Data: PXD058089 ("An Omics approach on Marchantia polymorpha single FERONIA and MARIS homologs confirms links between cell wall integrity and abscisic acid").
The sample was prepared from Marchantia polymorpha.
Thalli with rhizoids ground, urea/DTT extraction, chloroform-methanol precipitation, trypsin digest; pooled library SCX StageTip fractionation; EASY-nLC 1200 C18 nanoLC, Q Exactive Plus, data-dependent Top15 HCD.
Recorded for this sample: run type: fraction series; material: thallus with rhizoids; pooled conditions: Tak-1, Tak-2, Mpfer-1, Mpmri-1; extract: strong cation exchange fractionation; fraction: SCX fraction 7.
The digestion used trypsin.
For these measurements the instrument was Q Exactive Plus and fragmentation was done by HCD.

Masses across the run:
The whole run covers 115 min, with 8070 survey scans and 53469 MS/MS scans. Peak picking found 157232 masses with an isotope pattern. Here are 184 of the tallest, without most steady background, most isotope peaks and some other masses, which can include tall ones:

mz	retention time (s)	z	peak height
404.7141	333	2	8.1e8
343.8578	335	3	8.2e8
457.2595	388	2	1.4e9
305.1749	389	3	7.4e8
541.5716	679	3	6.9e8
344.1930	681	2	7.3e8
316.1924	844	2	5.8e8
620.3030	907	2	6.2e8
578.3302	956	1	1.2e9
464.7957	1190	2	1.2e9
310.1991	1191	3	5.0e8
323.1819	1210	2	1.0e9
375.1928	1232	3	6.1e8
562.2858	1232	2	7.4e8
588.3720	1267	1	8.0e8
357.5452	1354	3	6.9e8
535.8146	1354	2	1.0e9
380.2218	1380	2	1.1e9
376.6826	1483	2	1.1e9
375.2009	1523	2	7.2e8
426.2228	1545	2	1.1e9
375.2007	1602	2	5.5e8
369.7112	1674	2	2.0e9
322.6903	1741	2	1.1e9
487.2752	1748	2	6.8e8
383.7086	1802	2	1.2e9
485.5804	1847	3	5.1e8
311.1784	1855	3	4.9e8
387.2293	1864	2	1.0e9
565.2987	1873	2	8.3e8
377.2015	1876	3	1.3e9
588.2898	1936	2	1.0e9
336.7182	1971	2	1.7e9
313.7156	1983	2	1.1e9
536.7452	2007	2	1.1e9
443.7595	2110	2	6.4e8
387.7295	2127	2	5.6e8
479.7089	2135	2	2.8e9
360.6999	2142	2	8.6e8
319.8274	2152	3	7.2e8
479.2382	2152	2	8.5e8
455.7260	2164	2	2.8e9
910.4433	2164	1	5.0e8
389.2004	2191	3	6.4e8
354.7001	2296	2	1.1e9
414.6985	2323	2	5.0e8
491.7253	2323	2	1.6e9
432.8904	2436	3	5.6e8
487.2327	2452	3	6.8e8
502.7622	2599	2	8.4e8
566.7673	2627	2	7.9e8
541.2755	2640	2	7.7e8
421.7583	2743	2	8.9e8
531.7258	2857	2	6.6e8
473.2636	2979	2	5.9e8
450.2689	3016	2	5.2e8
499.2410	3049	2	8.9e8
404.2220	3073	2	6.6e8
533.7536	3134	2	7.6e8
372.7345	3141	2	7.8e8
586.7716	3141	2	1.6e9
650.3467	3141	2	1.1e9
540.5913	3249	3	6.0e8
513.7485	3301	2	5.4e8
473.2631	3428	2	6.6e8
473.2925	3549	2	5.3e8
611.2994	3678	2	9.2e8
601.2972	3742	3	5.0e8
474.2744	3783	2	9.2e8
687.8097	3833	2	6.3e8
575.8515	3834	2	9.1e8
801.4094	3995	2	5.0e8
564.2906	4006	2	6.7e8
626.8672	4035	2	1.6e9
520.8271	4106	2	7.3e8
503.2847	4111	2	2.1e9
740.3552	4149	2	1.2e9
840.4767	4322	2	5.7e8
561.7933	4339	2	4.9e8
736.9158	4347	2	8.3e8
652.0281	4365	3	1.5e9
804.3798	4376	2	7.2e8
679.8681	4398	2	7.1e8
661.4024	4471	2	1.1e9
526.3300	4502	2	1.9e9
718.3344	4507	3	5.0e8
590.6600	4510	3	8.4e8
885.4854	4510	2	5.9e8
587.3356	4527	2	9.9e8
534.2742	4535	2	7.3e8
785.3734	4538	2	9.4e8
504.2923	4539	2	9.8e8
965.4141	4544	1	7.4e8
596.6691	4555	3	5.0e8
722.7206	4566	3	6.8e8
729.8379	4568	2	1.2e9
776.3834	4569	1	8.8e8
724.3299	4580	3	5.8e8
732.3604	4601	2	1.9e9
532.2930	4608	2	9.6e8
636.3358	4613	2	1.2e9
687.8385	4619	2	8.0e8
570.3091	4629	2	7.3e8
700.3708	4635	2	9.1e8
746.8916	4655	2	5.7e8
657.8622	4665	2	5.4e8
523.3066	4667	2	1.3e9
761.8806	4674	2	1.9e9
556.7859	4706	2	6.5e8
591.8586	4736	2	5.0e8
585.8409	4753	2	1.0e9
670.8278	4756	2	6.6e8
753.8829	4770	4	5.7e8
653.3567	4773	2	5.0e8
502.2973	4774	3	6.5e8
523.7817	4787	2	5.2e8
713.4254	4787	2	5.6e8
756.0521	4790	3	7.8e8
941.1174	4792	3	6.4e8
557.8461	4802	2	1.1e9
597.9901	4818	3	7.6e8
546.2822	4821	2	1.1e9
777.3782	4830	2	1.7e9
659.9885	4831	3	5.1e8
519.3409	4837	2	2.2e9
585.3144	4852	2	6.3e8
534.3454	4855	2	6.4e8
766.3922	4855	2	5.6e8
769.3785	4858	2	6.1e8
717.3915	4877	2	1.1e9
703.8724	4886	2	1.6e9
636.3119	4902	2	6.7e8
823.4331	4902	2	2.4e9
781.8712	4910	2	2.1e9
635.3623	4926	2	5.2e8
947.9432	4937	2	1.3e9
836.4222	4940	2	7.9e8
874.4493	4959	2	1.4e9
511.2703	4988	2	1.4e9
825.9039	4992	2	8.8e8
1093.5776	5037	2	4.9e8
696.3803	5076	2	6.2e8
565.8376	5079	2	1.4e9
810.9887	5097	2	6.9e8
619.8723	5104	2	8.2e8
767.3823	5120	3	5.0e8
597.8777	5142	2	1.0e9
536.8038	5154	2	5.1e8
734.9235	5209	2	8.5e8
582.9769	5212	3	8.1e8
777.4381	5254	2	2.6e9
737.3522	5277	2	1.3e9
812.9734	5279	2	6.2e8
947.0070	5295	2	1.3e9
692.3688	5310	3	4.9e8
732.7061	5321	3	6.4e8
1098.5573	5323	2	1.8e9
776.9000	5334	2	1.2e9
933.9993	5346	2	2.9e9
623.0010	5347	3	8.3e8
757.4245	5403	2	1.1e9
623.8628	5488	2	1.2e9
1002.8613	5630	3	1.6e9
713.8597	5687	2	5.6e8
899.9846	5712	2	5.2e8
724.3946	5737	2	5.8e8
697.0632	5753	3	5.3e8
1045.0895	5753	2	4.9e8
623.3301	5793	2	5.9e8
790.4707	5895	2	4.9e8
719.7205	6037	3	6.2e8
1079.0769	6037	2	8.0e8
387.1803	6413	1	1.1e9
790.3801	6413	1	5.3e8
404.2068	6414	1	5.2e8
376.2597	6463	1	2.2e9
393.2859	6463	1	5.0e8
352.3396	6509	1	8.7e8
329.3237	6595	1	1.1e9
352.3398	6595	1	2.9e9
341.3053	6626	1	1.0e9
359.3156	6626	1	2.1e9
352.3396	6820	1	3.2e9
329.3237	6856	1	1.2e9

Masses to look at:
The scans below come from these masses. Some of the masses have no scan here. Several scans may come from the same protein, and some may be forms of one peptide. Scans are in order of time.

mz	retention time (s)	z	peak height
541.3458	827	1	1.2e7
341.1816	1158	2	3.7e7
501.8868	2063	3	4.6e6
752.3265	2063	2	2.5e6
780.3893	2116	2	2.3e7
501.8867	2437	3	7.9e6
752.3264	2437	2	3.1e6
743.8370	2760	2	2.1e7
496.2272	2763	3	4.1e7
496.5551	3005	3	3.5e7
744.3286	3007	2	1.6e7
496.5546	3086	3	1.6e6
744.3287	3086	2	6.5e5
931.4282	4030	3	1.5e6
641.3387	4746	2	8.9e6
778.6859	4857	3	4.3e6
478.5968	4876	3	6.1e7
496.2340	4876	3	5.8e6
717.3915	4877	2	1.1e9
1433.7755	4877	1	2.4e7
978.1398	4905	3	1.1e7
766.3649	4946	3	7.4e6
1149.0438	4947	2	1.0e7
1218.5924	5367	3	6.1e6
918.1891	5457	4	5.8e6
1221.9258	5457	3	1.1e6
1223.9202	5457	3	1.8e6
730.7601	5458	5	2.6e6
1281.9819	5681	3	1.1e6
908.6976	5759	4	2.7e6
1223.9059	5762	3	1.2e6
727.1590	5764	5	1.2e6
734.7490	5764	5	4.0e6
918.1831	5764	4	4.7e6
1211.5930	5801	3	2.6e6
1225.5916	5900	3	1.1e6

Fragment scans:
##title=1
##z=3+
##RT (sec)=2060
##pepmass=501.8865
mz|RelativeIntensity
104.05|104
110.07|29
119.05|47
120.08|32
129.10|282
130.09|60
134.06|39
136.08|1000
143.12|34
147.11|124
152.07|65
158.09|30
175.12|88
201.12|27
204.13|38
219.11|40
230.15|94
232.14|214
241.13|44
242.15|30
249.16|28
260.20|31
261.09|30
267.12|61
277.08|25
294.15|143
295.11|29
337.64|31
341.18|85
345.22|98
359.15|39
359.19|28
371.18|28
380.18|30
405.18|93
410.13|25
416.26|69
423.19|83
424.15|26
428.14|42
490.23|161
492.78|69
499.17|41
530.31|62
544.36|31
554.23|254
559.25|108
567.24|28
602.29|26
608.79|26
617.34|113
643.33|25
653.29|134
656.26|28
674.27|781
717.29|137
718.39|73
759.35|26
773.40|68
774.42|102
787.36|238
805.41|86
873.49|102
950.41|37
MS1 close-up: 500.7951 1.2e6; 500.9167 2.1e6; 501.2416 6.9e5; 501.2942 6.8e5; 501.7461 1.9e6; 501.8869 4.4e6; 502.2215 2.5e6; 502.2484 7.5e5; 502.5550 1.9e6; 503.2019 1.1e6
Candidate: TREGN[Deamidated]DLYMEM[Oxidation]K, 95%
Identified fragments: Imm-Y = 136.08, b6 = 674.27, y1-H2O = 129.10, y4 = 554.23, b7 = 787.36, y4-CH4SO = 490.23, y2 = 294.15, y5 = 717.29, y5-CH4SO = 653.29, y1 = 147.11, b5 = 559.25, Imm-M = 104.05, y2-CH4SO = 230.15, y3-H2O = 405.18, y3 = 423.19, internal YM-CO = 267.12, y1-NH3 = 130.09, b2-NH3 = 241.13, y5++ = 359.15, b8 = 950.41, b6++ = 337.64, internal ME = 261.09, internal YM = 295.11, y3-CH4SO = 359.19, b6-H2O = 656.26, internal YME = 424.15, internal EM[Oxidation] = 277.08

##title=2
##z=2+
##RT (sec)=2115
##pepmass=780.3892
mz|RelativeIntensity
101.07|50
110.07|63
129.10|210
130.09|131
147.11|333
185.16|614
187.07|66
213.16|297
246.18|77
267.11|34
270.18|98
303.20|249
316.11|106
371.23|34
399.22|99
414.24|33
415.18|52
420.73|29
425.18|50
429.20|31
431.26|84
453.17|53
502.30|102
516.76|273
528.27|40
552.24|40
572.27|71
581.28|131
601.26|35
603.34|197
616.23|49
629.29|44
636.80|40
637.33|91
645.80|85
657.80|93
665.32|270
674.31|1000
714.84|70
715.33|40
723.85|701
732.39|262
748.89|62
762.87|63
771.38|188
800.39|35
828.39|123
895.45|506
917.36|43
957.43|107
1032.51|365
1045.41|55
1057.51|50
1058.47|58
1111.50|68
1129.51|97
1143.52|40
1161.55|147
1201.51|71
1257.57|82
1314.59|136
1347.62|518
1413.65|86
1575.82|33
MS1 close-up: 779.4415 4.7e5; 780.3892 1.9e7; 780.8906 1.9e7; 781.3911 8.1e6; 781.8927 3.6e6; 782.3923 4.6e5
Candidate: IVGEEHYETAQGVK, 99%
Identified fragments: y12++ = 674.31, y13++ = 723.85, a2 = 185.16, y12 = 1347.62, y8 = 895.45, y9 = 1032.51, y1 = 147.11, b2 = 213.16, y9++ = 516.76, b6 = 665.32, y7 = 732.39, y3 = 303.20, y1-H2O = 129.10, y6 = 603.34, prec-H2O++ = 771.38, y10 = 1161.55, b12 = 1314.59, y10++ = 581.28, y1-NH3 = 130.09, b7 = 828.39, b8 = 957.43, internal GEE = 316.11, y5 = 502.30, b4 = 399.22, b3 = 270.18, b10 = 1129.51, b12++ = 657.80, a6 = 637.33, b13 = 1413.65, y11++ = 645.80, y4 = 431.26, b11 = 1257.57, y2 = 246.18, y10-H2O++ = 572.27, y13-H2O++ = 714.84, b10-H2O = 1111.50, internal GE = 187.07, Imm-H = 110.07, b9 = 1058.47, internal GEEH = 453.17, internal VGEE = 415.18, Imm-Q = 101.07, b11++ = 629.29, y11-H2O++ = 636.80, y13-NH3++ = 715.33, b5 = 528.27, a7 = 800.39, a4 = 371.23, internal EH = 267.11, y4-NH3 = 414.24

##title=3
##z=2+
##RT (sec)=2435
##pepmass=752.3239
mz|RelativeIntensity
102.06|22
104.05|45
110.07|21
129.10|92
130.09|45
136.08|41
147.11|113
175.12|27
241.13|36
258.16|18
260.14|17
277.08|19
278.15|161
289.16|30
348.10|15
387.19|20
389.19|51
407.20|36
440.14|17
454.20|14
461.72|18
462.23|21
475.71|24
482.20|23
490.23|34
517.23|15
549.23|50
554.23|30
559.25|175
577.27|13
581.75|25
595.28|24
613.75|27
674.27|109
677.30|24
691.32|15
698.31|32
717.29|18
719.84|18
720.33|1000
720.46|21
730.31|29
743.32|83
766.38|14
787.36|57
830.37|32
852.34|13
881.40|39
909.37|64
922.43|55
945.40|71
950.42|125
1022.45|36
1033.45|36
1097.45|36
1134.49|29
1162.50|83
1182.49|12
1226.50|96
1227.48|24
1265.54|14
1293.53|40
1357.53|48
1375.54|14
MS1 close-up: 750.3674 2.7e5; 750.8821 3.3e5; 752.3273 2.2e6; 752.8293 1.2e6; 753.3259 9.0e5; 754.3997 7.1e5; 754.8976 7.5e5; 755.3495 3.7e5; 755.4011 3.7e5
The same neutral mass as scan 1, in a different charge state, but 6 min later. A modification may sit on another residue here, which would move the fragments between the two sites. Recurring here: scan 1's b5, b6, b7, b8, y1, y4 and y5.
Candidate: TREGN[Deamidated]DLYM[Oxidation]EMK, 98%
Identified fragments: prec-CH4SO++ = 720.33, b5 = 559.25, y2 = 278.15, b8 = 950.42, y1 = 147.11, b6 = 674.27, b10 = 1226.50, y1-H2O = 129.10, prec-H2O++ = 743.32, b10-CH4SO = 1162.50, y7 = 945.40, b7 = 787.36, a8 = 922.43, y3-H2O = 389.19, b9++ = 549.23, b11 = 1357.53, y1-NH3 = 130.09, Imm-M = 104.05, Imm-Y = 136.08, y7-CH4SO = 881.40, b9 = 1097.45, b2-NH3 = 241.13, y3 = 407.20, y4-CH4SO = 490.23, y6 = 830.37, y4 = 554.23, b10++ = 613.75, b8++ = 475.71, Imm-E = 102.06, internal M[Oxidation]E = 277.08, y5 = 717.29, b2 = 258.16, y2-H2O = 260.14, y6-CH4SO = 766.38, y10-CH4SO = 1182.49

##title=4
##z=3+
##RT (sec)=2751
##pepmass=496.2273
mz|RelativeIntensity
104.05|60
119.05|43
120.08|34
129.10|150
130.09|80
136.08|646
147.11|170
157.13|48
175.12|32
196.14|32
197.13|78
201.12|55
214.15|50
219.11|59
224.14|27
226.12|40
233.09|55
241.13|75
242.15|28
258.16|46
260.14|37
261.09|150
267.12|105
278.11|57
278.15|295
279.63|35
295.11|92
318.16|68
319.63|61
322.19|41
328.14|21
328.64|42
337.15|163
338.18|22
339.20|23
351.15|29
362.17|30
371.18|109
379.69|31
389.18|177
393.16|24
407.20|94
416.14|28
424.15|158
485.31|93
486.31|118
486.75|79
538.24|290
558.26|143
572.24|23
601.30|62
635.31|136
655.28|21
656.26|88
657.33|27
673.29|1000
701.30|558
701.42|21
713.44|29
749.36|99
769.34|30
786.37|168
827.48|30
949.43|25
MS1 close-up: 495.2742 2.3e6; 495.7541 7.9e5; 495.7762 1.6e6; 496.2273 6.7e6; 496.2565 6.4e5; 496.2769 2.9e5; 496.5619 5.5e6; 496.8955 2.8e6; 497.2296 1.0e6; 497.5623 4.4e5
Relative to scan 3, the neutral mass is about 16.97 Da lighter. Recurring here: that scan's b2, y1, y2 and y3.
Candidate: TREGNDLYMEMK, 99%
Identified fragments: b6 = 673.29, Imm-Y = 136.08, y5 = 701.30, y2 = 278.15, y4 = 538.24, y3-H2O = 389.18, y1 = 147.11, b7 = 786.37, b6++ = 337.15, internal YME = 424.15, y1-H2O = 129.10, internal ME = 261.09, b5 = 558.26, internal YM-CO = 267.12, y3 = 407.20, internal YM = 295.11, b6-NH3 = 656.26, y1-NH3 = 130.09, b2-NH3 = 241.13, Imm-M = 104.05, internal ME-CO = 233.09, b2 = 258.16, b6-NH3++ = 328.64, y2-H2O = 260.14, b5++ = 279.63, b7-NH3 = 769.34, y5++ = 351.15, internal EGND = 416.14, b8 = 949.43, b6-H2O = 655.28, b6-H2O++ = 328.14

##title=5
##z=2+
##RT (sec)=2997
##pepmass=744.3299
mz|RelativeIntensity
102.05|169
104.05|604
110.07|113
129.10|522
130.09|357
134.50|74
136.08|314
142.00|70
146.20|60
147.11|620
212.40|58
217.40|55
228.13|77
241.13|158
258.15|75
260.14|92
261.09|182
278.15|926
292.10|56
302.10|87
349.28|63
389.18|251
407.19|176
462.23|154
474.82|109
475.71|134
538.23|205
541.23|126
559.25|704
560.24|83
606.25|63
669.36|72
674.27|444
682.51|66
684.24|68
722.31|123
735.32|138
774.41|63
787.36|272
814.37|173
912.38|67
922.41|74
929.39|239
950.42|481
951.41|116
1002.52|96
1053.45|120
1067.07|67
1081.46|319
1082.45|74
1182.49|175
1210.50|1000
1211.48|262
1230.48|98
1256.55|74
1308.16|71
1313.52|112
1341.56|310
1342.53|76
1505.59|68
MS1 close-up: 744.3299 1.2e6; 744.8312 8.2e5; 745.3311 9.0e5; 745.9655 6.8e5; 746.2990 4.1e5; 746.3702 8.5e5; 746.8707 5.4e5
Relative to scan 4, the neutral mass is about 0.99 Da heavier. Shared peaks include scan 4's b2, y1, y2, y3 and y4. Shifted by that mass: that scan's b5 to 559.25, b6 to 674.27, b7 to 787.36, b8 to 950.42.
Candidate: TREGN[Deamidated]DLYMEMK, 98%
Identified fragments: b10 = 1210.50, y2 = 278.15, b5 = 559.25, y1 = 147.11, Imm-M = 104.05, y1-H2O = 129.10, b8 = 950.42, b6 = 674.27, y1-NH3 = 130.09, b9 = 1081.46, Imm-Y = 136.08, b11 = 1341.56, b7 = 787.36, y3-H2O = 389.18, y7 = 929.39, y4 = 538.23, internal ME = 261.09, y3 = 407.19, y6 = 814.37, Imm-E = 102.05, b2-NH3 = 241.13, prec-H2O++ = 735.32, b8++ = 475.71, b9++ = 541.23, y10 = 1230.48, y2-H2O = 260.14, internal EGN[Deamidated] = 302.10, b2 = 258.15, y7-NH3 = 912.38

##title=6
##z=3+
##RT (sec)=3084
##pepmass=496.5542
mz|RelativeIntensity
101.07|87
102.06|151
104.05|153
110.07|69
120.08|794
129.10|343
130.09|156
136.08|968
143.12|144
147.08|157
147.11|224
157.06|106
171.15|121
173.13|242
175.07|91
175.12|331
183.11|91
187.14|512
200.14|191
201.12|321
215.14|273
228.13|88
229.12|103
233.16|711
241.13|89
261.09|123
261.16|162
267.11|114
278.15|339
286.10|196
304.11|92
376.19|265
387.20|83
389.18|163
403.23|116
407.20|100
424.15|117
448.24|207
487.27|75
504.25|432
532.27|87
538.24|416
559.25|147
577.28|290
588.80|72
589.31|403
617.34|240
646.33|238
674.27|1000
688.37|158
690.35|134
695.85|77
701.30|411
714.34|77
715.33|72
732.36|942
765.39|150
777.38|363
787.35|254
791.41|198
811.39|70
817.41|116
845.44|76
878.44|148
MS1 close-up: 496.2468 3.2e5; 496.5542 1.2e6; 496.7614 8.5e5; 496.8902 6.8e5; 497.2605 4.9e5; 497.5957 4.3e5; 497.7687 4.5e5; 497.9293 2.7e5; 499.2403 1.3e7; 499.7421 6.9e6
The same neutral mass as scan 5, at another charge. Shared peaks include scan 5's b5, b6, b7, y1, y2, y3 and y4.
Candidate: TREGN[Deamidated]DLYMEMK, 98%
Identified fragments: b6 = 674.27, Imm-Y = 136.08, y4 = 538.24, y5 = 701.30, y1-H2O = 129.10, y2 = 278.15, b7 = 787.35, y1 = 147.11, y3-H2O = 389.18, y1-NH3 = 130.09, Imm-M = 104.05, Imm-E = 102.06, b5 = 559.25, internal YME = 424.15, y3 = 407.20, b2-NH3 = 241.13, b3 = 387.20

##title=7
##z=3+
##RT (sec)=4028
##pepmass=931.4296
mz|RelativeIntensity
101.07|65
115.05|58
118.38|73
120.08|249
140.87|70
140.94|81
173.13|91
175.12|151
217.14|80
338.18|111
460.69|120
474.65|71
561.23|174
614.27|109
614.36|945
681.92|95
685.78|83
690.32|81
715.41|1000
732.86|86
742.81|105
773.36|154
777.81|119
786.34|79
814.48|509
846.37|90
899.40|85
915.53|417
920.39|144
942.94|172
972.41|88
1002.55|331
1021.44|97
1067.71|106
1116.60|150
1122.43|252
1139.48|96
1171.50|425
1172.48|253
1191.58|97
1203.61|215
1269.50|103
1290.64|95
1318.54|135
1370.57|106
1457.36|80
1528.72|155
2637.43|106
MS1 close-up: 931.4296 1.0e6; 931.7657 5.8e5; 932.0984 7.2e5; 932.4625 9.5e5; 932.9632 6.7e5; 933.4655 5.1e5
Candidate: QPAHENLM[Oxidation]SDFTDSSNSTVTPTQLR, 90%
Identified fragments: y6 = 715.41, y5 = 614.36, y7 = 814.48, y8 = 915.53, y9 = 1002.55, b10-NH3 = 1122.43, Imm-F = 120.08, y11 = 1203.61, b10-H2O++ = 561.23, b7-NH3 = 773.36, y1 = 175.12, y10 = 1116.60, b8-NH3 = 920.39, b8-NH3++ = 460.69, b12-NH3 = 1370.57, b13-H2O++ = 742.81, b11-NH3 = 1269.50, b10 = 1139.48, y12 = 1290.64, b12-NH3++ = 685.78, b14-H2O++ = 786.34, a1 = 101.07

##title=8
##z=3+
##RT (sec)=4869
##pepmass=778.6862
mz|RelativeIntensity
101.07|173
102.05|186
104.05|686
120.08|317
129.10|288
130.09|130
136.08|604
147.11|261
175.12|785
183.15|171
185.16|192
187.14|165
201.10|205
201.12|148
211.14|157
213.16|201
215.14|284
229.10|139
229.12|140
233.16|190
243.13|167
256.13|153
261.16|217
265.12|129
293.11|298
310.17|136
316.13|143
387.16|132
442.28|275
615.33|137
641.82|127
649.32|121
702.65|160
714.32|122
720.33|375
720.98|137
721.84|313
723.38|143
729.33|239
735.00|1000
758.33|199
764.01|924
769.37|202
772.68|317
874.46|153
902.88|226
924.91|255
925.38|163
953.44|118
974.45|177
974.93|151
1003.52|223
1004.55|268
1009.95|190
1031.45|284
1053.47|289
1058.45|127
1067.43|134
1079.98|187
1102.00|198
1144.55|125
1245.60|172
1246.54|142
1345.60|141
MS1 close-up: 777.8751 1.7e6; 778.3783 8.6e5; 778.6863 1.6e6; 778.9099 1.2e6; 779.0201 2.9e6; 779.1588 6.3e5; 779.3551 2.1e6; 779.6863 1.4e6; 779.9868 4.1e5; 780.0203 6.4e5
Candidate: unknown

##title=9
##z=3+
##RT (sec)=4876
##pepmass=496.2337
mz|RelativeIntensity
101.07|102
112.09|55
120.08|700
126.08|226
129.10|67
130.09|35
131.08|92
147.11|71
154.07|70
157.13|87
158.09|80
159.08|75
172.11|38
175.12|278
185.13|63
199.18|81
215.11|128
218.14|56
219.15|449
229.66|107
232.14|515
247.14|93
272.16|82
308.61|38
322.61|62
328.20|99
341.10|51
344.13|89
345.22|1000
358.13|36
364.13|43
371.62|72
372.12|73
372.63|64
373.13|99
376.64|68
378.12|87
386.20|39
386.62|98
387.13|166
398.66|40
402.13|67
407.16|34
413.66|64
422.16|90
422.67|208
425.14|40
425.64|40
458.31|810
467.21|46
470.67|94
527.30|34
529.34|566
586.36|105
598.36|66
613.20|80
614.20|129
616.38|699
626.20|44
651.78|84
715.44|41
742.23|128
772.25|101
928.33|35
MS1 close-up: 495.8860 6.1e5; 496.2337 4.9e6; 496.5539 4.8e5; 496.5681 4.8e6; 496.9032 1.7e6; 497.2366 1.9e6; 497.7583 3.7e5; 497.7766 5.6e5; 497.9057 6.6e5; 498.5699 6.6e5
Candidate: FVQAGSEVSALLGR with an iron(III) ion in place of three protons (+52.911 Da) (unlocalised), 90%
Identified fragments: y3 = 345.22, y4 = 458.31, Imm-F = 120.08, y6 = 616.38, y5 = 529.34, y2 = 232.14, a2 = 219.15, y1 = 175.12, y2-NH3 = 215.11, y4++ = 229.66, Imm-Q = 101.07, b7 = 772.25, y3-NH3 = 328.20, b2 = 247.14, internal SA-CO = 131.08, internal AL-CO = 157.13, internal SAL = 272.16, y1-NH3 = 158.09, internal SA = 159.08, y6-H2O = 598.36, internal AL = 185.13, Imm-R-NH3 = 112.09, y7 = 715.44

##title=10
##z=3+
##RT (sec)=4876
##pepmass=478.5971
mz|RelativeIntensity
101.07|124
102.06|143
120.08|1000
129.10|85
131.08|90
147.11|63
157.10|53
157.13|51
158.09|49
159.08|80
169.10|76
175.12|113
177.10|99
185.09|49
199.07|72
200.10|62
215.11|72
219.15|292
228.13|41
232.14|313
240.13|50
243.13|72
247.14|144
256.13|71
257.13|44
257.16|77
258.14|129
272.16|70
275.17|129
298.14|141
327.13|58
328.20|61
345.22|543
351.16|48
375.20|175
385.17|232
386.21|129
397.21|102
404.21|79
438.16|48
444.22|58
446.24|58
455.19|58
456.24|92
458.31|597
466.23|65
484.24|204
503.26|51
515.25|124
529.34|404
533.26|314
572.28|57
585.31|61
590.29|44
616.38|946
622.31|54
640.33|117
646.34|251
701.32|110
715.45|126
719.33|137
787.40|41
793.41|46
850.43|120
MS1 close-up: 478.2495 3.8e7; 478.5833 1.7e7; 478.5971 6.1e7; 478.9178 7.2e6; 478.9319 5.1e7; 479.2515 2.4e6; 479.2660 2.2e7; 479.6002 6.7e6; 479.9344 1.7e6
Compared with scan 9, the neutral mass is about 52.91 Da lighter. Recurring here: that scan's b2, y1, y2, y3, y4, y5, y6 and y7. Moved by the same mass: scan 9's b7 to 719.33.
Candidate: FVQAGSEVSALLGR, 99%
Identified fragments: Imm-F = 120.08, y6 = 616.38, y4 = 458.31, y3 = 345.22, y5 = 529.34, y2 = 232.14, a2 = 219.15, b3 = 375.20, b2 = 247.14, Imm-E = 102.06, b7 = 719.33, internal VSA = 258.14, y7 = 715.45, Imm-Q = 101.07, y1 = 175.12, b7-H2O = 701.32, internal SA-CO = 131.08, internal SA = 159.08, y2-NH3 = 215.11, internal SAL = 272.16, internal QA = 200.10, y3-NH3 = 328.20, y12-H2O++ = 585.31, b4 = 446.24, b6-H2O = 572.28, b5 = 503.26, internal VSA-H2O = 240.13, y1-NH3 = 158.09, internal QAG = 257.13, b6 = 590.29, internal VQ = 228.13
Probable co-eluting peptide: SPAEVVGFLEEQK, 3+, precursor 478.25. Ions: y1 = 147.11, b2 = 185.09, b3 = 256.13, y2 = 275.17, b4 = 385.17, y3 = 404.21, b5 = 484.24, y4 = 533.26, b7 = 640.33, y5 = 646.34, b8 = 787.40, y6 = 793.41, y7 = 850.43

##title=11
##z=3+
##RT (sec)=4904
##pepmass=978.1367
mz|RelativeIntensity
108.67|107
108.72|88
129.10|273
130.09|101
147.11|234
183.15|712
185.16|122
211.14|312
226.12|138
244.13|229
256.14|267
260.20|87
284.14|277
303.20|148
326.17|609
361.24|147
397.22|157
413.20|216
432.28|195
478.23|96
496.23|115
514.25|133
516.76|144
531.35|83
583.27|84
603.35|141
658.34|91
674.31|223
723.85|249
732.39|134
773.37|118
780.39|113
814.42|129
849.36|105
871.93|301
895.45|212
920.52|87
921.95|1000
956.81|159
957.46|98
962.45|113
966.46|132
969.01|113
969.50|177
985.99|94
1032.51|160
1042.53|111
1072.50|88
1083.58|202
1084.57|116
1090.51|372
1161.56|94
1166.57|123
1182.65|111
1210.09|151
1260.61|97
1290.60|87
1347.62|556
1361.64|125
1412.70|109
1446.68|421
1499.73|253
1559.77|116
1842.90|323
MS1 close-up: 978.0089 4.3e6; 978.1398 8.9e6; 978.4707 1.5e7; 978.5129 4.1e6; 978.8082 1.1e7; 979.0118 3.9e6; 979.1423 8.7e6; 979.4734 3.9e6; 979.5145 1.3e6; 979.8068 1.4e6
Relative to scan 2, the neutral mass is about 1372.62 Da heavier. The peaks in common include that scan's y7, y8, y9, y9++, y10, y12, y12++ and y13++.
Candidate: PLDSTSTM[Oxidation]LQPWIVGEEHYETAQGVK, 99%
Identified fragments: y16++ = 921.95, a2 = 183.15, b3 = 326.17, y12 = 1347.62, y13 = 1446.68, b10 = 1090.51, y16 = 1842.90, b2 = 211.14, internal PW = 284.14, y1-H2O = 129.10, internal PW-CO = 256.14, y13++ = 723.85, y1 = 147.11, y12++ = 674.31, b4 = 413.20, y8 = 895.45, y9 = 1032.51, prec-CH4SO+++ = 956.81, internal PWI = 397.22, y21++ = 1210.09, y3 = 303.20, y9++ = 516.76, y6 = 603.35, internal QP = 226.12, y7 = 732.39, b5 = 514.25, y24++ = 1361.64, y20++ = 1166.57, y14 = 1559.77, y14++ = 780.39, b9 = 962.45, y18++ = 1042.53, b8 = 849.36, y1-NH3 = 130.09, y22++ = 1260.61, y17++ = 985.99, y10 = 1161.56, b10-H2O = 1072.50, y11 = 1290.60, b6-H2O = 583.27

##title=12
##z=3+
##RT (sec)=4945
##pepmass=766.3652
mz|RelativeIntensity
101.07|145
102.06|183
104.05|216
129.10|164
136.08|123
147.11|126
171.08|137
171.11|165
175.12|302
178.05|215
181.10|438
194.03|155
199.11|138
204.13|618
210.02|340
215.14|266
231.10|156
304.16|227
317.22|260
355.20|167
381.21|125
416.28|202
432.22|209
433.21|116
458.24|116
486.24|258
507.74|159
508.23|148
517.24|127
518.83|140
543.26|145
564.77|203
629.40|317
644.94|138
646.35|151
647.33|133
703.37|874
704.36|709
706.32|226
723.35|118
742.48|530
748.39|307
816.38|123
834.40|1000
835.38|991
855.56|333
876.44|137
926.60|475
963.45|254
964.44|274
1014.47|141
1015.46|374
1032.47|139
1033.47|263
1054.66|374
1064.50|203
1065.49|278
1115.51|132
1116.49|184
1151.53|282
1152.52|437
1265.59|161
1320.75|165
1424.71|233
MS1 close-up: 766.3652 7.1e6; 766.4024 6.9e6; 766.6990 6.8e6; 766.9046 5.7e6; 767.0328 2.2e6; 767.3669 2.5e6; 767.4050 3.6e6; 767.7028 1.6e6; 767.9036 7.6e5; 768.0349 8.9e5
Candidate: MPSAVGYQPTLSTEMGTLQ[Deamidated]ER, 85% or something unlisted, 15%
Identified fragments: y7 = 835.38, y6 = 704.36, y10 = 1152.52, b10-NH3 = 1015.46, y1 = 175.12, y9 = 1065.49, y8 = 964.44, b5 = 486.24, y2 = 304.16, b7 = 706.32, Imm-M = 104.05, Imm-E = 102.06, internal PSAV = 355.20, y11 = 1265.59, Imm-Q = 101.07, b6 = 543.26, b10-H2O = 1014.47, b10 = 1032.47, y5 = 647.33, Imm-Y = 136.08, y13-H2O++ = 723.35, y3 = 433.21, a5 = 458.24

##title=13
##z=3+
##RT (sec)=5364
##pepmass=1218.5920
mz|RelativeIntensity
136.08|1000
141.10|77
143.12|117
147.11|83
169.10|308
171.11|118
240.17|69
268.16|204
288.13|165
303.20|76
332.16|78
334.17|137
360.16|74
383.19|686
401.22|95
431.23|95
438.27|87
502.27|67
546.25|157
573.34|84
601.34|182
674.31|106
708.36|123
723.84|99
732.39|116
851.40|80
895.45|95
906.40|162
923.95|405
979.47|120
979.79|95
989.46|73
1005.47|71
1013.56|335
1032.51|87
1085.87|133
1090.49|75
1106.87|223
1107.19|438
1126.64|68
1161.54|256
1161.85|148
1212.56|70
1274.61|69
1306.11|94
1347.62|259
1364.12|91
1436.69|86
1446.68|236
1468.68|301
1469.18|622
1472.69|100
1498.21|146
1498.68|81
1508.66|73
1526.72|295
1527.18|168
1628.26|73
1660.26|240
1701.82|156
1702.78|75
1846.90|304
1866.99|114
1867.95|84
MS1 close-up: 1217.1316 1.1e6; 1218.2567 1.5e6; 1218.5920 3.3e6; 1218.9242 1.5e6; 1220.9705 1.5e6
Candidate: GIYPAVDPLDSTSTMLQPWIVGEEHYETAQGVK with a sodium ion in place of a proton (+21.982 Da) (unlocalised), 40% or something unlisted, 60%
Identified fragments: Imm-Y = 136.08, internal PAVD = 383.19, y12 = 1347.62, y10 = 1161.54, y13 = 1446.68, internal PAV = 268.16, b6 = 601.34, y27++ = 1527.18, b3 = 334.17, b2 = 171.11, a2 = 143.12, y7 = 732.39, y12++ = 674.31, y13++ = 723.84, y8 = 895.45, b4 = 431.23, y9 = 1032.51, a6 = 573.34, y1 = 147.11, internal YPA = 332.16, y3 = 303.20, prec-H2O+++ = 1212.56, b5 = 502.27

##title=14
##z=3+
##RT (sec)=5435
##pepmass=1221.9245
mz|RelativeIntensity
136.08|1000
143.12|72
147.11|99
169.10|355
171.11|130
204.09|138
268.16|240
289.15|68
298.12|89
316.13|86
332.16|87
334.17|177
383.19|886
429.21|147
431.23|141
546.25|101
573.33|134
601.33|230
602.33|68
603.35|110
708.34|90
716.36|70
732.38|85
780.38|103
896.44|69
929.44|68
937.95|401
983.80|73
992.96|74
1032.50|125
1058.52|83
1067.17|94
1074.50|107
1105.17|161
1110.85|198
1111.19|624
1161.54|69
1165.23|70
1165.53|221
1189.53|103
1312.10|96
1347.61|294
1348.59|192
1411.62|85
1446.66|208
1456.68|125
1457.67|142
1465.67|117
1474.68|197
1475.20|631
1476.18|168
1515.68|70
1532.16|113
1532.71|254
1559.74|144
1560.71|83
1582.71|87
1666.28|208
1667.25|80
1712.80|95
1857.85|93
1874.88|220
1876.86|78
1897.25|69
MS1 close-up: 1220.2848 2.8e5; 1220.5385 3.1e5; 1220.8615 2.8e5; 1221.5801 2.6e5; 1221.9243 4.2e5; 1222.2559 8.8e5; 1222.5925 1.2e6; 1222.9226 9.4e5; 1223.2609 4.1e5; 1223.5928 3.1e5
Candidate: GIYPAVDPLDSTSTMLQPW[Dioxidation]IVGEEHYETAQGVK, 40% or something unlisted, 60%
Identified fragments: Imm-Y = 136.08, internal PAVD = 383.19, y30+++ isotope = 1111.19, y16++ = 937.95, y12 = 1347.61, internal PAV = 268.16, b6 = 601.33, y20-H2O++ = 1165.53, y16 = 1874.88, y13 = 1446.66, y30+++ = 1110.85, y26++ = 1474.68, b3 = 334.17, internal PW[Dioxidation]I = 429.21, y14 = 1559.74, b26-H2O++ = 1457.67, b4 = 431.23, a6 = 573.33, b2 = 171.11, y9 = 1032.50, y26-H2O++ = 1465.67, y6 = 603.35, y14++ = 780.38, y1 = 147.11, y23++ = 1312.10, y16-NH3 = 1857.85, internal YPA = 332.16, y7 = 732.38, y18++ = 1058.52, y17-H2O++ = 992.96, a2 = 143.12, b7 = 716.36, y10 = 1161.54, y16-NH3++ = 929.44

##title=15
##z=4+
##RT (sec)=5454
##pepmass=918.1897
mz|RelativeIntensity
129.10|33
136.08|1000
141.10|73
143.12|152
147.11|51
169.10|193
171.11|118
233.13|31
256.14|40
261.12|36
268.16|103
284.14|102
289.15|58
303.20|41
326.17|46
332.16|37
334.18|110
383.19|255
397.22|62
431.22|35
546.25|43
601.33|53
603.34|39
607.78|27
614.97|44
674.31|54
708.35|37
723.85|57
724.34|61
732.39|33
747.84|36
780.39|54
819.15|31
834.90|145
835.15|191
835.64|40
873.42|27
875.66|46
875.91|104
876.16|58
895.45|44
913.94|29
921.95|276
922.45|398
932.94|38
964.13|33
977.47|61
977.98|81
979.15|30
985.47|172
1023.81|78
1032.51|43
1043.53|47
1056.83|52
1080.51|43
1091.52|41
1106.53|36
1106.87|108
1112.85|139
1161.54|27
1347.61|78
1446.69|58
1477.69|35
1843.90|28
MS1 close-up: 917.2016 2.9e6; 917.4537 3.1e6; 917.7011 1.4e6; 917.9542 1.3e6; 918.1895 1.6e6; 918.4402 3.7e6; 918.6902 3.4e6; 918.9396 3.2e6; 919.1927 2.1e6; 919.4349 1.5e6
Against scan 11, this peptide measures about 737.34 Da heavier. Recurring here: scan 11's y9, y10, y12, y12++, y13, y13++, y14++ and y16++.
Candidate: GIYPAVDPLDSTSTM[Oxidation]LQPWIVGEEHYETAQGVK with a sodium ion in place of a proton (+21.982 Da) (unlocalised), 85% or something unlisted, 15%
Identified fragments: Imm-Y = 136.08, y16++ isotope = 922.45, y16++ = 921.95, internal PAVD = 383.19, internal PA = 169.10, y30++++ isotope = 835.15, y26+++ = 985.47, a2 = 143.12, y30++++ = 834.90, y30+++ = 1112.85, b2 = 171.11, b3 = 334.18, y31++++ isotope = 875.91, internal PAV = 268.16, internal PW = 284.14, y17-NH3++ isotope = 977.98, y27+++ = 1023.81, y12 = 1347.61, internal PA-CO = 141.10, internal PWI = 397.22, y17-NH3++ = 977.47, y13++ isotope = 724.34, y13 = 1446.69, y31++++ 2nd isotope = 876.16, y13++ = 723.85, y14++ = 780.39, y12++ = 674.31, b6 = 601.33, y28+++ = 1056.83, y1 = 147.11, y31++++ = 875.66, internal DPL = 326.17, y8 = 895.45, y16+++ = 614.97, y29+++ = 1080.51, y9 = 1032.51, y3 = 303.20, internal PW-CO = 256.14, y6 = 603.34, internal YPA = 332.16, internal YP = 261.12, y26++ = 1477.69, y7 = 732.39, y1-H2O = 129.10, internal YP-CO = 233.13, prec-NH3++++ = 913.94, y15++ = 873.42, y10 = 1161.54

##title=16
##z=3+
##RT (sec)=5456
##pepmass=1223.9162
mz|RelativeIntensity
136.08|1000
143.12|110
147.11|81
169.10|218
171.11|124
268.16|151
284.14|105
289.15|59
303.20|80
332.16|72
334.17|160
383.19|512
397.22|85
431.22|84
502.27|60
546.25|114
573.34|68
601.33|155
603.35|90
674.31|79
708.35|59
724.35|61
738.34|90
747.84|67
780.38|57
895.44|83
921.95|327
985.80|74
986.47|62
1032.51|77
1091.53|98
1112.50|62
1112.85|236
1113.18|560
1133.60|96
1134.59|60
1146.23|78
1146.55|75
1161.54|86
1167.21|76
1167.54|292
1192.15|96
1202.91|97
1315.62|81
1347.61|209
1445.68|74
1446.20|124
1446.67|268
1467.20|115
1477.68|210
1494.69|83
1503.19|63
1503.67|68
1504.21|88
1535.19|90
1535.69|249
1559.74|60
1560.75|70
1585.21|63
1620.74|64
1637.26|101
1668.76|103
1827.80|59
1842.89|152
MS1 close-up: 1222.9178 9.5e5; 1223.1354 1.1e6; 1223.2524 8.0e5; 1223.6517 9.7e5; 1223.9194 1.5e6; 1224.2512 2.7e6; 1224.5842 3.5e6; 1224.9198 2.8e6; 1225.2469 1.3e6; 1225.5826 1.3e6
Same neutral mass as scan 15, in a different charge state and at about the same time. Recurring here: scan 15's y10, y12, y12++, y13, y14++, y16++, y26++ and y30+++.
Candidate: GIYPAVDPLDSTSTM[Oxidation]LQPWIVGEEHYETAQGVK and a sodium ion in place of a proton (+21.982 Da), position not fixed by the fragments, 85% or something unlisted, 15%
Identified fragments: Imm-Y = 136.08, y30+++ isotope = 1113.18, internal PAVD = 383.19, y16++ = 921.95, y31+++ isotope = 1167.54, y13 = 1446.67, y27++ isotope = 1535.69, y30+++ = 1112.85, internal PA = 169.10, y26++ = 1477.68, y12 = 1347.61, b3 = 334.17, b6 = 601.33, y16 = 1842.89, internal PAV = 268.16, b2 = 171.11, a2 = 143.12, internal PW = 284.14, y30++ = 1668.76, y27++ = 1535.19, y6 = 603.35, y10 = 1161.54, internal PWI = 397.22, b4 = 431.22, y8 = 895.44, y1 = 147.11, y3 = 303.20, y12++ = 674.31, y9 = 1032.51, y31+++ = 1167.21, y26-CH4SO++ = 1445.68, internal YPA = 332.16, y14 isotope = 1560.75, a6 = 573.34, y27-CH4SO++ = 1503.19, y14 = 1559.74, b5 = 502.27, b17 = 1827.80, y14++ = 780.38

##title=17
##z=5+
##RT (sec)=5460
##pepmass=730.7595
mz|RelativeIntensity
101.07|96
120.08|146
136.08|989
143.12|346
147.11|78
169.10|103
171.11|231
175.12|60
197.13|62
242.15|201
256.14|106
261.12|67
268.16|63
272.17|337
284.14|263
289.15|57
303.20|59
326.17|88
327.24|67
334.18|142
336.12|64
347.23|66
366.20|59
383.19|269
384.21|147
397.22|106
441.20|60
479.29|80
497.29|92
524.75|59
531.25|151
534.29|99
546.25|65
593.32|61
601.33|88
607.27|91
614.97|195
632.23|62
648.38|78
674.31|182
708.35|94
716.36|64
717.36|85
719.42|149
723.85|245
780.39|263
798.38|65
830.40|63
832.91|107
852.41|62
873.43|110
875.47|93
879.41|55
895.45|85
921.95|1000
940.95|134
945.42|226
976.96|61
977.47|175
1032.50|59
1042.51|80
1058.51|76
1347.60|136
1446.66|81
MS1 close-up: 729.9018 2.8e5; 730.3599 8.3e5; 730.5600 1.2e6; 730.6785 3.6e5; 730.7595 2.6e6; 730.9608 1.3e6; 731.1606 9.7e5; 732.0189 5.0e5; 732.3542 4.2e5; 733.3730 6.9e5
Candidate: GIYPAVDPLDSTSTM[Oxidation]LQPWIVGEEHYETAQGVK via the M+2 peak, 85% or something unlisted, 15%
Identified fragments: y16++ = 921.95, Imm-Y = 136.08, a2 = 143.12, internal PAVD = 383.19, y14++ = 780.39, internal PW = 284.14, y13++ = 723.85, b2 = 171.11, internal LQ = 242.15, y16+++ = 614.97, y12++ = 674.31, y17-NH3++ = 977.47, b3 = 334.18, y12 = 1347.60, y15++ = 873.43, internal PWI = 397.22, internal PW-CO = 256.14, internal PA = 169.10, Imm-Q = 101.07, b6 = 601.33, internal DPL = 326.17, y8 = 895.45, y18++ = 1042.51, y1 = 147.11, internal YP = 261.12, b7 = 716.36, internal STM[Oxidation] = 336.12, internal PAV = 268.16, internal PAVDPL = 593.32, internal DPLD = 441.20, y3 = 303.20, y9 = 1032.50

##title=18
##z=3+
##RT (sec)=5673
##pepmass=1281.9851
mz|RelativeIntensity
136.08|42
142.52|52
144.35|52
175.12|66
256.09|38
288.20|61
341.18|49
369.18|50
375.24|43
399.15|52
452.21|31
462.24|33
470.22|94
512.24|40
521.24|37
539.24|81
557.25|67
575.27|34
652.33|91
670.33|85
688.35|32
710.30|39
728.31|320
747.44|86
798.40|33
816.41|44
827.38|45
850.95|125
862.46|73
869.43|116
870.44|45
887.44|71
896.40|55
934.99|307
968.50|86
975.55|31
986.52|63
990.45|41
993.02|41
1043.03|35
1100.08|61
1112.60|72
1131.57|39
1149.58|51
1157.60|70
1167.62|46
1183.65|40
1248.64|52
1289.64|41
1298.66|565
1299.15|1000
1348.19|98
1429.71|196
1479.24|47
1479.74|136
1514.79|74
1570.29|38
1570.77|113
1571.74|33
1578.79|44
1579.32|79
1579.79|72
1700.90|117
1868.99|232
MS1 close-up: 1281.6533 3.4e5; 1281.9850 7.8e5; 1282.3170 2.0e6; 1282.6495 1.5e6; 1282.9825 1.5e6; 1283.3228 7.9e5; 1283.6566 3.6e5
Candidate: EGSITSIQAVYVPADDLTDPAPATTFAHLDATTVLSR, 90%
Identified fragments: y25++ = 1298.66, y18++ = 934.99, y18 = 1868.99, y27++ = 1429.71, y28++ isotope = 1479.74, y16++ = 850.95, y16 = 1700.90, b9-H2O = 869.43, y26++ = 1348.19, b5-H2O = 470.22, b10-H2O = 968.50, y7 = 747.44, b7-H2O = 670.33, y29++ = 1514.79, y8 = 862.46, y10 = 1112.60, b9 = 887.44, b6-H2O = 557.25, y1 = 175.12, b10 = 986.52, b12 = 1248.64, internal PADD = 399.15, b11 = 1149.58, b4-H2O = 369.18, internal APAT = 341.18, y28++ = 1479.24, y30++ = 1578.79, b8 = 816.41, y3 = 375.24, Imm-Y = 136.08, y25-H2O++ = 1289.64, internal PADDL = 512.24, y11 = 1183.65, b11-H2O = 1131.57, y30-NH3++ = 1570.29, b3-H2O = 256.09, y20++ = 1043.03, b6 = 575.27, internal QAVY = 462.24, b8-H2O = 798.40, b7 = 688.35, y9 = 975.55

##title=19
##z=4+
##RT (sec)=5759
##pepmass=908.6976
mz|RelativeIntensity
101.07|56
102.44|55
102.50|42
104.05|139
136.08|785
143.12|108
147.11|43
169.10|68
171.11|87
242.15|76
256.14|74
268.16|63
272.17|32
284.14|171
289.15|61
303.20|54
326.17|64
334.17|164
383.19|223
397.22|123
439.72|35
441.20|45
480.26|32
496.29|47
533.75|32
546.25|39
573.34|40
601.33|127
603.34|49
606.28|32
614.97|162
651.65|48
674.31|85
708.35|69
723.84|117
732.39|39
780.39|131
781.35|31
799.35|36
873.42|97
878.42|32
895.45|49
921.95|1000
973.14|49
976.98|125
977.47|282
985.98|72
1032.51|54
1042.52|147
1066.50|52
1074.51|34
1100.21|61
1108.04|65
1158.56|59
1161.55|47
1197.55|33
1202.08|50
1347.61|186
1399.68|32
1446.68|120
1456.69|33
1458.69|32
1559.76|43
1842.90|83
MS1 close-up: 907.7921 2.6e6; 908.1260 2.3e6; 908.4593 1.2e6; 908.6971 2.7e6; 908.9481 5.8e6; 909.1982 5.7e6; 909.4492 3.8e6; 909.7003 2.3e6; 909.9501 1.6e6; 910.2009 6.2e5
Relative to scan 2, the neutral mass is about 2072.00 Da heavier. Shared peaks include that scan's y6, y7, y8, y9, y10, y12, y12++ and y13++.
Candidate: GIYPAVDPLDSTSTMLQPWIVGEEHYETAQGVK, 99%
Identified fragments: y16++ = 921.95, Imm-Y = 136.08, y17-NH3++ = 977.47, internal PAVD = 383.19, y12 = 1347.61, internal PW = 284.14, b3 = 334.17, y16+++ = 614.97, y18++ = 1042.52, Imm-M = 104.05, y14++ = 780.39, b6 = 601.33, y17-H2O++ = 976.98, internal PWI = 397.22, y13 = 1446.68, y13++ = 723.84, a2 = 143.12, y15++ = 873.42, b2 = 171.11, y12++ = 674.31, y16 = 1842.90, internal LQ = 242.15, internal PW-CO = 256.14, y17++ = 985.98, internal PA = 169.10, y19++ = 1108.04, internal DPL = 326.17, internal PAV = 268.16, y20++ = 1158.56, Imm-Q = 101.07, y3 = 303.20, y9 = 1032.51, y21++ = 1202.08, y6 = 603.34, y8 = 895.45, y10 = 1161.55, internal PWIV = 496.29, internal DPLD = 441.20, y1 = 147.11, y14 = 1559.76, a6 = 573.34, y7 = 732.39, y8-NH3++ = 439.72, b14-H2O = 1399.68, y26++ = 1458.69, y8-NH3 = 878.42

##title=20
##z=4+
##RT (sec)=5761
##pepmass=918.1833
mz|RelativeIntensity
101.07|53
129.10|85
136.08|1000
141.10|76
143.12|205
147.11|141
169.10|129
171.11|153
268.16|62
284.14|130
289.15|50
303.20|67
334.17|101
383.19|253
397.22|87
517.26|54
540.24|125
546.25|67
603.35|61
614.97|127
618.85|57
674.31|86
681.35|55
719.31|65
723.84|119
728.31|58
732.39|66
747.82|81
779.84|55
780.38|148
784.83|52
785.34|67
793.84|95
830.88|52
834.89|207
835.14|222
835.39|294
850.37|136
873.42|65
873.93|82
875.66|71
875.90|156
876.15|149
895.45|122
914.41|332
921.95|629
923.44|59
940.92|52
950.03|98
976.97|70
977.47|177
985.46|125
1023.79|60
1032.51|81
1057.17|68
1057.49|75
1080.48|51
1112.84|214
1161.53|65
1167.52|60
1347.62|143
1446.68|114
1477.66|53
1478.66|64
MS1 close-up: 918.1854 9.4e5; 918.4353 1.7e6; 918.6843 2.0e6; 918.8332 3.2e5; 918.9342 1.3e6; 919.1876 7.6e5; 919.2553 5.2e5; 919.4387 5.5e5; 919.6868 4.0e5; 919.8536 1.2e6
Compared with scan 19, the neutral mass is about 37.94 Da heavier. Shared peaks include that scan's y12, y12++, y13, y13++, y14++, y15++, y16++ and y16+++. Moved by the same mass, divided by the ion's charge: scan 19's y26++ to 1477.66.
Candidate: GIYPAVDPLDSTSTMLQPWIVGEEHYETAQGVK + a calcium ion in place of two protons (+37.947 Da) (site open), 90%
Identified fragments: Imm-Y = 136.08, y16++ = 921.95, y30++++ 2nd isotope = 835.39, internal PAVD = 383.19, y30++++ isotope = 835.14, y30+++ = 1112.84, y30++++ = 834.89, a2 = 143.12, y17-NH3++ = 977.47, b2 = 171.11, y14++ = 780.38, y12 = 1347.62, y1 = 147.11, internal PW = 284.14, internal PA = 169.10, y16+++ = 614.97, y26+++ = 985.46, y8 = 895.45, y13++ = 723.84, y13 = 1446.68, b3 = 334.17, internal PWI = 397.22, y12++ = 674.31, y1-H2O = 129.10, y15++ isotope = 873.93, y9 = 1032.51, internal PA-CO = 141.10, y17-H2O++ = 976.97, y3 = 303.20, y7 = 732.39, y15++ = 873.42, internal PAV = 268.16, y6 = 603.35, y27+++ = 1023.79, Imm-Q = 101.07, y26++ = 1477.66, y29+++ = 1080.48

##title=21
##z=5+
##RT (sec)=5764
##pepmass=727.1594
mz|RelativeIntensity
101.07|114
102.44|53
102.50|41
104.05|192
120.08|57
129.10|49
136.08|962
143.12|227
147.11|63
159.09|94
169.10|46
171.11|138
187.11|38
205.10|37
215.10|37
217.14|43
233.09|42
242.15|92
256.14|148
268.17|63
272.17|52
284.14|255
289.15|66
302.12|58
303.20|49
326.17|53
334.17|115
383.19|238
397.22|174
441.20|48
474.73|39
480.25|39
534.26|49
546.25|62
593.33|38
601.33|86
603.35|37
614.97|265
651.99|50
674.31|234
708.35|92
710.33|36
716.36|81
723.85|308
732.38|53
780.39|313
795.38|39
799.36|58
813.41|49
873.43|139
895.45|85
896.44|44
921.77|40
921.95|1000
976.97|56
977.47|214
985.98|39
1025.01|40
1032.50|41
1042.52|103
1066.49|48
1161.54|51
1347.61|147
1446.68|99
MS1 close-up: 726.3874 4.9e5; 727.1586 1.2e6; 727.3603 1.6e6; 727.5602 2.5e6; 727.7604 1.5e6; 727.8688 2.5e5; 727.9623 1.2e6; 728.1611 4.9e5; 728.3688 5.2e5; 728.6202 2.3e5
Same neutral mass as scan 19, in a different charge state and at about the same time. Shared peaks include scan 19's y13, y13++, y14++, y15++, y16++, y16+++, y17++ and y18++.
Candidate: GIYPAVDPLDSTSTMLQPWIVGEEHYETAQGVK, 99%
Identified fragments: y16++ = 921.95, Imm-Y = 136.08, y14++ = 780.39, y13++ = 723.85, y16+++ = 614.97, internal PW = 284.14, internal PAVD = 383.19, y12++ = 674.31, a2 = 143.12, y17-NH3++ = 977.47, Imm-M = 104.05, internal PWI = 397.22, internal PW-CO = 256.14, y12 = 1347.61, y15++ = 873.43, b2 = 171.11, b3 = 334.17, Imm-Q = 101.07, y18++ = 1042.52, y13 = 1446.68, Imm-W = 159.09, internal LQ = 242.15, b6 = 601.33, y8 = 895.45, b7 = 716.36, internal PAV = 268.17, y1 = 147.11, y17-H2O++ = 976.97, internal DPL = 326.17, y3 = 303.20, b8 = 813.41, y1-H2O = 129.10, internal DPLD = 441.20, internal PA = 169.10, internal TM = 233.09, y9 = 1032.50, y17++ = 985.98, internal VD-CO = 187.11, y6 = 603.35, internal VD = 215.10, internal TM-CO = 205.10

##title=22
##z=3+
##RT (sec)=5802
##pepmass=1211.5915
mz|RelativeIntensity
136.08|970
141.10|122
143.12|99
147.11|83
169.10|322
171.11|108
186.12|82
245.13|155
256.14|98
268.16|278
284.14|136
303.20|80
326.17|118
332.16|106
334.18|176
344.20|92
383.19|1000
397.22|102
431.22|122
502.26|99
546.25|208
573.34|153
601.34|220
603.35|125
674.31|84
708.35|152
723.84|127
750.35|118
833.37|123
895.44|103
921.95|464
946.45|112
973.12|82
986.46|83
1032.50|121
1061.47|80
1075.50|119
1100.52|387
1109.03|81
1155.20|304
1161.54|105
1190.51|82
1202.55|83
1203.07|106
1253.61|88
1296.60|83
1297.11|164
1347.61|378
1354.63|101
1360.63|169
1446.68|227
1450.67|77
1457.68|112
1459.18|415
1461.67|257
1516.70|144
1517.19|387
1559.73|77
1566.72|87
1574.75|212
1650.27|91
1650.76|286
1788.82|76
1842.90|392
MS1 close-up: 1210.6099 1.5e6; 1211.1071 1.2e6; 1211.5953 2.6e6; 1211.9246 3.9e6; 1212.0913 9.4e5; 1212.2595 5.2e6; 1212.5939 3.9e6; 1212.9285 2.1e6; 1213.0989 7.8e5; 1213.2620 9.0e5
Compared with scan 19, this peptide measures about 0.99 Da heavier. Shared peaks include scan 19's y9, y10, y12, y12++, y13, y13++, y16 and y16++. Shifted by that mass, divided by the ion's charge: scan 19's y17++ to 986.46, y26++ to 1459.18.
Candidate: GIYPAVDPLDSTSTMLQ[Deamidated]PWIVGEEHYETAQGVK, 95%
Identified fragments: internal PAVD = 383.19, Imm-Y = 136.08, y16++ = 921.95, y26++ = 1459.18, y16 = 1842.90, y30+++ = 1100.52, y27++ isotope = 1517.19, y12 = 1347.61, internal PA = 169.10, y30++ isotope = 1650.76, internal PAV = 268.16, y13 = 1446.68, b6 = 601.34, b3 = 334.18, b25-H2O++ = 1360.63, internal ML = 245.13, a6 = 573.34, y27++ = 1516.70, internal PW = 284.14, y13++ = 723.84, y6 = 603.35, internal PA-CO = 141.10, b4 = 431.22, y9 = 1032.50, internal DPL = 326.17, b2 = 171.11, internal YPA = 332.16, y10 = 1161.54, y8 = 895.44, internal PWI = 397.22, a2 = 143.12, b5 = 502.26, internal PW-CO = 256.14, y30++ = 1650.27, y12++ = 674.31, y17++ = 986.46, y23++ = 1296.60, y1 = 147.11, y3 = 303.20, y26-NH3++ = 1450.67

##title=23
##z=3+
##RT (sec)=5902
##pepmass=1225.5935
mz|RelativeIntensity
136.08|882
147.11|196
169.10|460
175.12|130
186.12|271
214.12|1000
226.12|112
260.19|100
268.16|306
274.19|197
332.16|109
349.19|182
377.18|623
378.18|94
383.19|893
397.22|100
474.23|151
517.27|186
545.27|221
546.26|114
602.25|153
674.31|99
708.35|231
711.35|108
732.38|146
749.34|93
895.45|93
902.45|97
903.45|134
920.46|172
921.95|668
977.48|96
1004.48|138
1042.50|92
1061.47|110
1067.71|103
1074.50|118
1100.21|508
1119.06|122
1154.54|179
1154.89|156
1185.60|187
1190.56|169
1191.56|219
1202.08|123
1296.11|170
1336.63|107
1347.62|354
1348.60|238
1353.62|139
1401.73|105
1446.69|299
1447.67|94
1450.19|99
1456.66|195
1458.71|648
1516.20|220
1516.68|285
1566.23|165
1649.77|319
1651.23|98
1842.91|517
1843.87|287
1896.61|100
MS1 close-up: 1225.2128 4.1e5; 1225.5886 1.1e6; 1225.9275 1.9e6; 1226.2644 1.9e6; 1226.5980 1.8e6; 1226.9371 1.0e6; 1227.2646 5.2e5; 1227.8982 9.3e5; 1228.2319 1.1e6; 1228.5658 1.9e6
Candidate: [Carbamyl]-GIYPAVDPLDSTSTMLQPWIVGEEHYETAQGVK, 40% or something unlisted, 60%
Identified fragments: b2 = 214.12, internal PAVD = 383.19, Imm-Y = 136.08, y16++ = 921.95, y26++ = 1458.71, b3 = 377.18, y16 = 1842.91, y30+++ = 1100.21, internal PA = 169.10, y12 = 1347.62, internal PAV = 268.16, y13 = 1446.69, a2 = 186.12, b5 = 545.27, y27++ = 1516.20, y1 = 147.11, a3 = 349.19, y23++ = 1296.11, b4 = 474.23, y7 = 732.38, y24++ = 1353.62, y21++ = 1202.08, internal QP = 226.12, internal YPA = 332.16, internal PWI = 397.22, y26-NH3++ = 1450.19, y12++ = 674.31, y17-NH3++ = 977.48, y8 = 895.45

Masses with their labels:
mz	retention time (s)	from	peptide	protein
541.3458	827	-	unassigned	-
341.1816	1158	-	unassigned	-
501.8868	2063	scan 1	TREGN[Deamidated]DLYMEM[Oxidation]K	atpB
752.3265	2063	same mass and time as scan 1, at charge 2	TREGN[Deamidated]DLYMEM[Oxidation]K	atpB
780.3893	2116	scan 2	IVGEEHYETAQGVK	atpB
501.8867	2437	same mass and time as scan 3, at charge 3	TREGN[Deamidated]DLYM[Oxidation]EMK	atpB
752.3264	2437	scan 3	TREGN[Deamidated]DLYM[Oxidation]EMK	atpB
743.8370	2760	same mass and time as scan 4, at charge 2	TREGNDLYMEMK	atpB
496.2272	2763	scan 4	TREGNDLYMEMK	atpB
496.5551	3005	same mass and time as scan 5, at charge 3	TREGN[Deamidated]DLYMEMK	atpB
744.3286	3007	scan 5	TREGN[Deamidated]DLYMEMK	atpB
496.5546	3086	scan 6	TREGN[Deamidated]DLYMEMK	atpB
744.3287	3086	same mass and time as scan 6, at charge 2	TREGN[Deamidated]DLYMEMK	atpB
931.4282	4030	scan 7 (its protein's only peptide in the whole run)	QPAHENLM[Oxidation]SDFTDSSNSTVTPTQLR	homogentisate 1,2-dioxygenase (A0AAF6BD97) (rests on one peptide)
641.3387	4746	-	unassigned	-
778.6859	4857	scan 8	unassigned	-
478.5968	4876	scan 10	FVQAGSEVSALLGR	atpB
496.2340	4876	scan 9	FVQAGSEVSALLGR with an iron(III) ion in place of three protons (+52.911 Da) (unlocalised)	atpB
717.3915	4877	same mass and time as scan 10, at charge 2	FVQAGSEVSALLGR	atpB
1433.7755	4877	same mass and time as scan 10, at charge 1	FVQAGSEVSALLGR	atpB
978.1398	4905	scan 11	PLDSTSTM[Oxidation]LQPWIVGEEHYETAQGVK	atpB
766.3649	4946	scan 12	MPSAVGYQPTLSTEMGTLQ[Deamidated]ER	atpB
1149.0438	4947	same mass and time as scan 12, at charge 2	MPSAVGYQPTLSTEMGTLQ[Deamidated]ER	atpB
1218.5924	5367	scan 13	GIYPAVDPLDSTSTMLQPWIVGEEHYETAQGVK + a sodium ion in place of a proton (+21.982 Da) (site open) (only a guess)	atpB, if the peptide is right
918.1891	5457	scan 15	GIYPAVDPLDSTSTM[Oxidation]LQPWIVGEEHYETAQGVK with a sodium ion in place of a proton (+21.982 Da) (unlocalised)	atpB
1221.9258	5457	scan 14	GIYPAVDPLDSTSTMLQPW[Dioxidation]IVGEEHYETAQGVK (only a guess)	atpB, if the peptide is right
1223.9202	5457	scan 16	GIYPAVDPLDSTSTM[Oxidation]LQPWIVGEEHYETAQGVK plus a sodium ion in place of a proton (+21.982 Da), site not determined	atpB
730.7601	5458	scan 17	GIYPAVDPLDSTSTM[Oxidation]LQPWIVGEEHYETAQGVK via the M+2 peak	atpB
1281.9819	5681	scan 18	EGSITSIQAVYVPADDLTDPAPATTFAHLDATTVLSR	atpB
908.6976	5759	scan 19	GIYPAVDPLDSTSTMLQPWIVGEEHYETAQGVK	atpB
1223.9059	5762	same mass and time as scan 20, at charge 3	GIYPAVDPLDSTSTMLQPWIVGEEHYETAQGVK with a calcium ion in place of two protons (+37.947 Da) (unlocalised)	atpB
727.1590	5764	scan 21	GIYPAVDPLDSTSTMLQPWIVGEEHYETAQGVK	atpB
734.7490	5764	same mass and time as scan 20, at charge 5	GIYPAVDPLDSTSTMLQPWIVGEEHYETAQGVK, carrying a calcium ion in place of two protons (+37.947 Da) at an undetermined site	atpB
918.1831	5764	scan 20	GIYPAVDPLDSTSTMLQPWIVGEEHYETAQGVK + a calcium ion in place of two protons (+37.947 Da) (site open)	atpB
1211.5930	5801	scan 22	GIYPAVDPLDSTSTMLQ[Deamidated]PWIVGEEHYETAQGVK	atpB
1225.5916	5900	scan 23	[Carbamyl]-GIYPAVDPLDSTSTMLQPWIVGEEHYETAQGVK (only a guess)	atpB, if the peptide is right

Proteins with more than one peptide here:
- Scans 1, 2, 3, 4, 5, 6, 9, 10, 11, 12, 15, 16, 17, 18, 19, 20, 21 and 22: 7 peptides of ATP synthase subunit beta, chloroplastic (atpB, P06284). These scans cover residues 204-215, 276-310, 316-352 and 358-390 of its 492 residues. Scans 13, 14 and 23 may belong here too.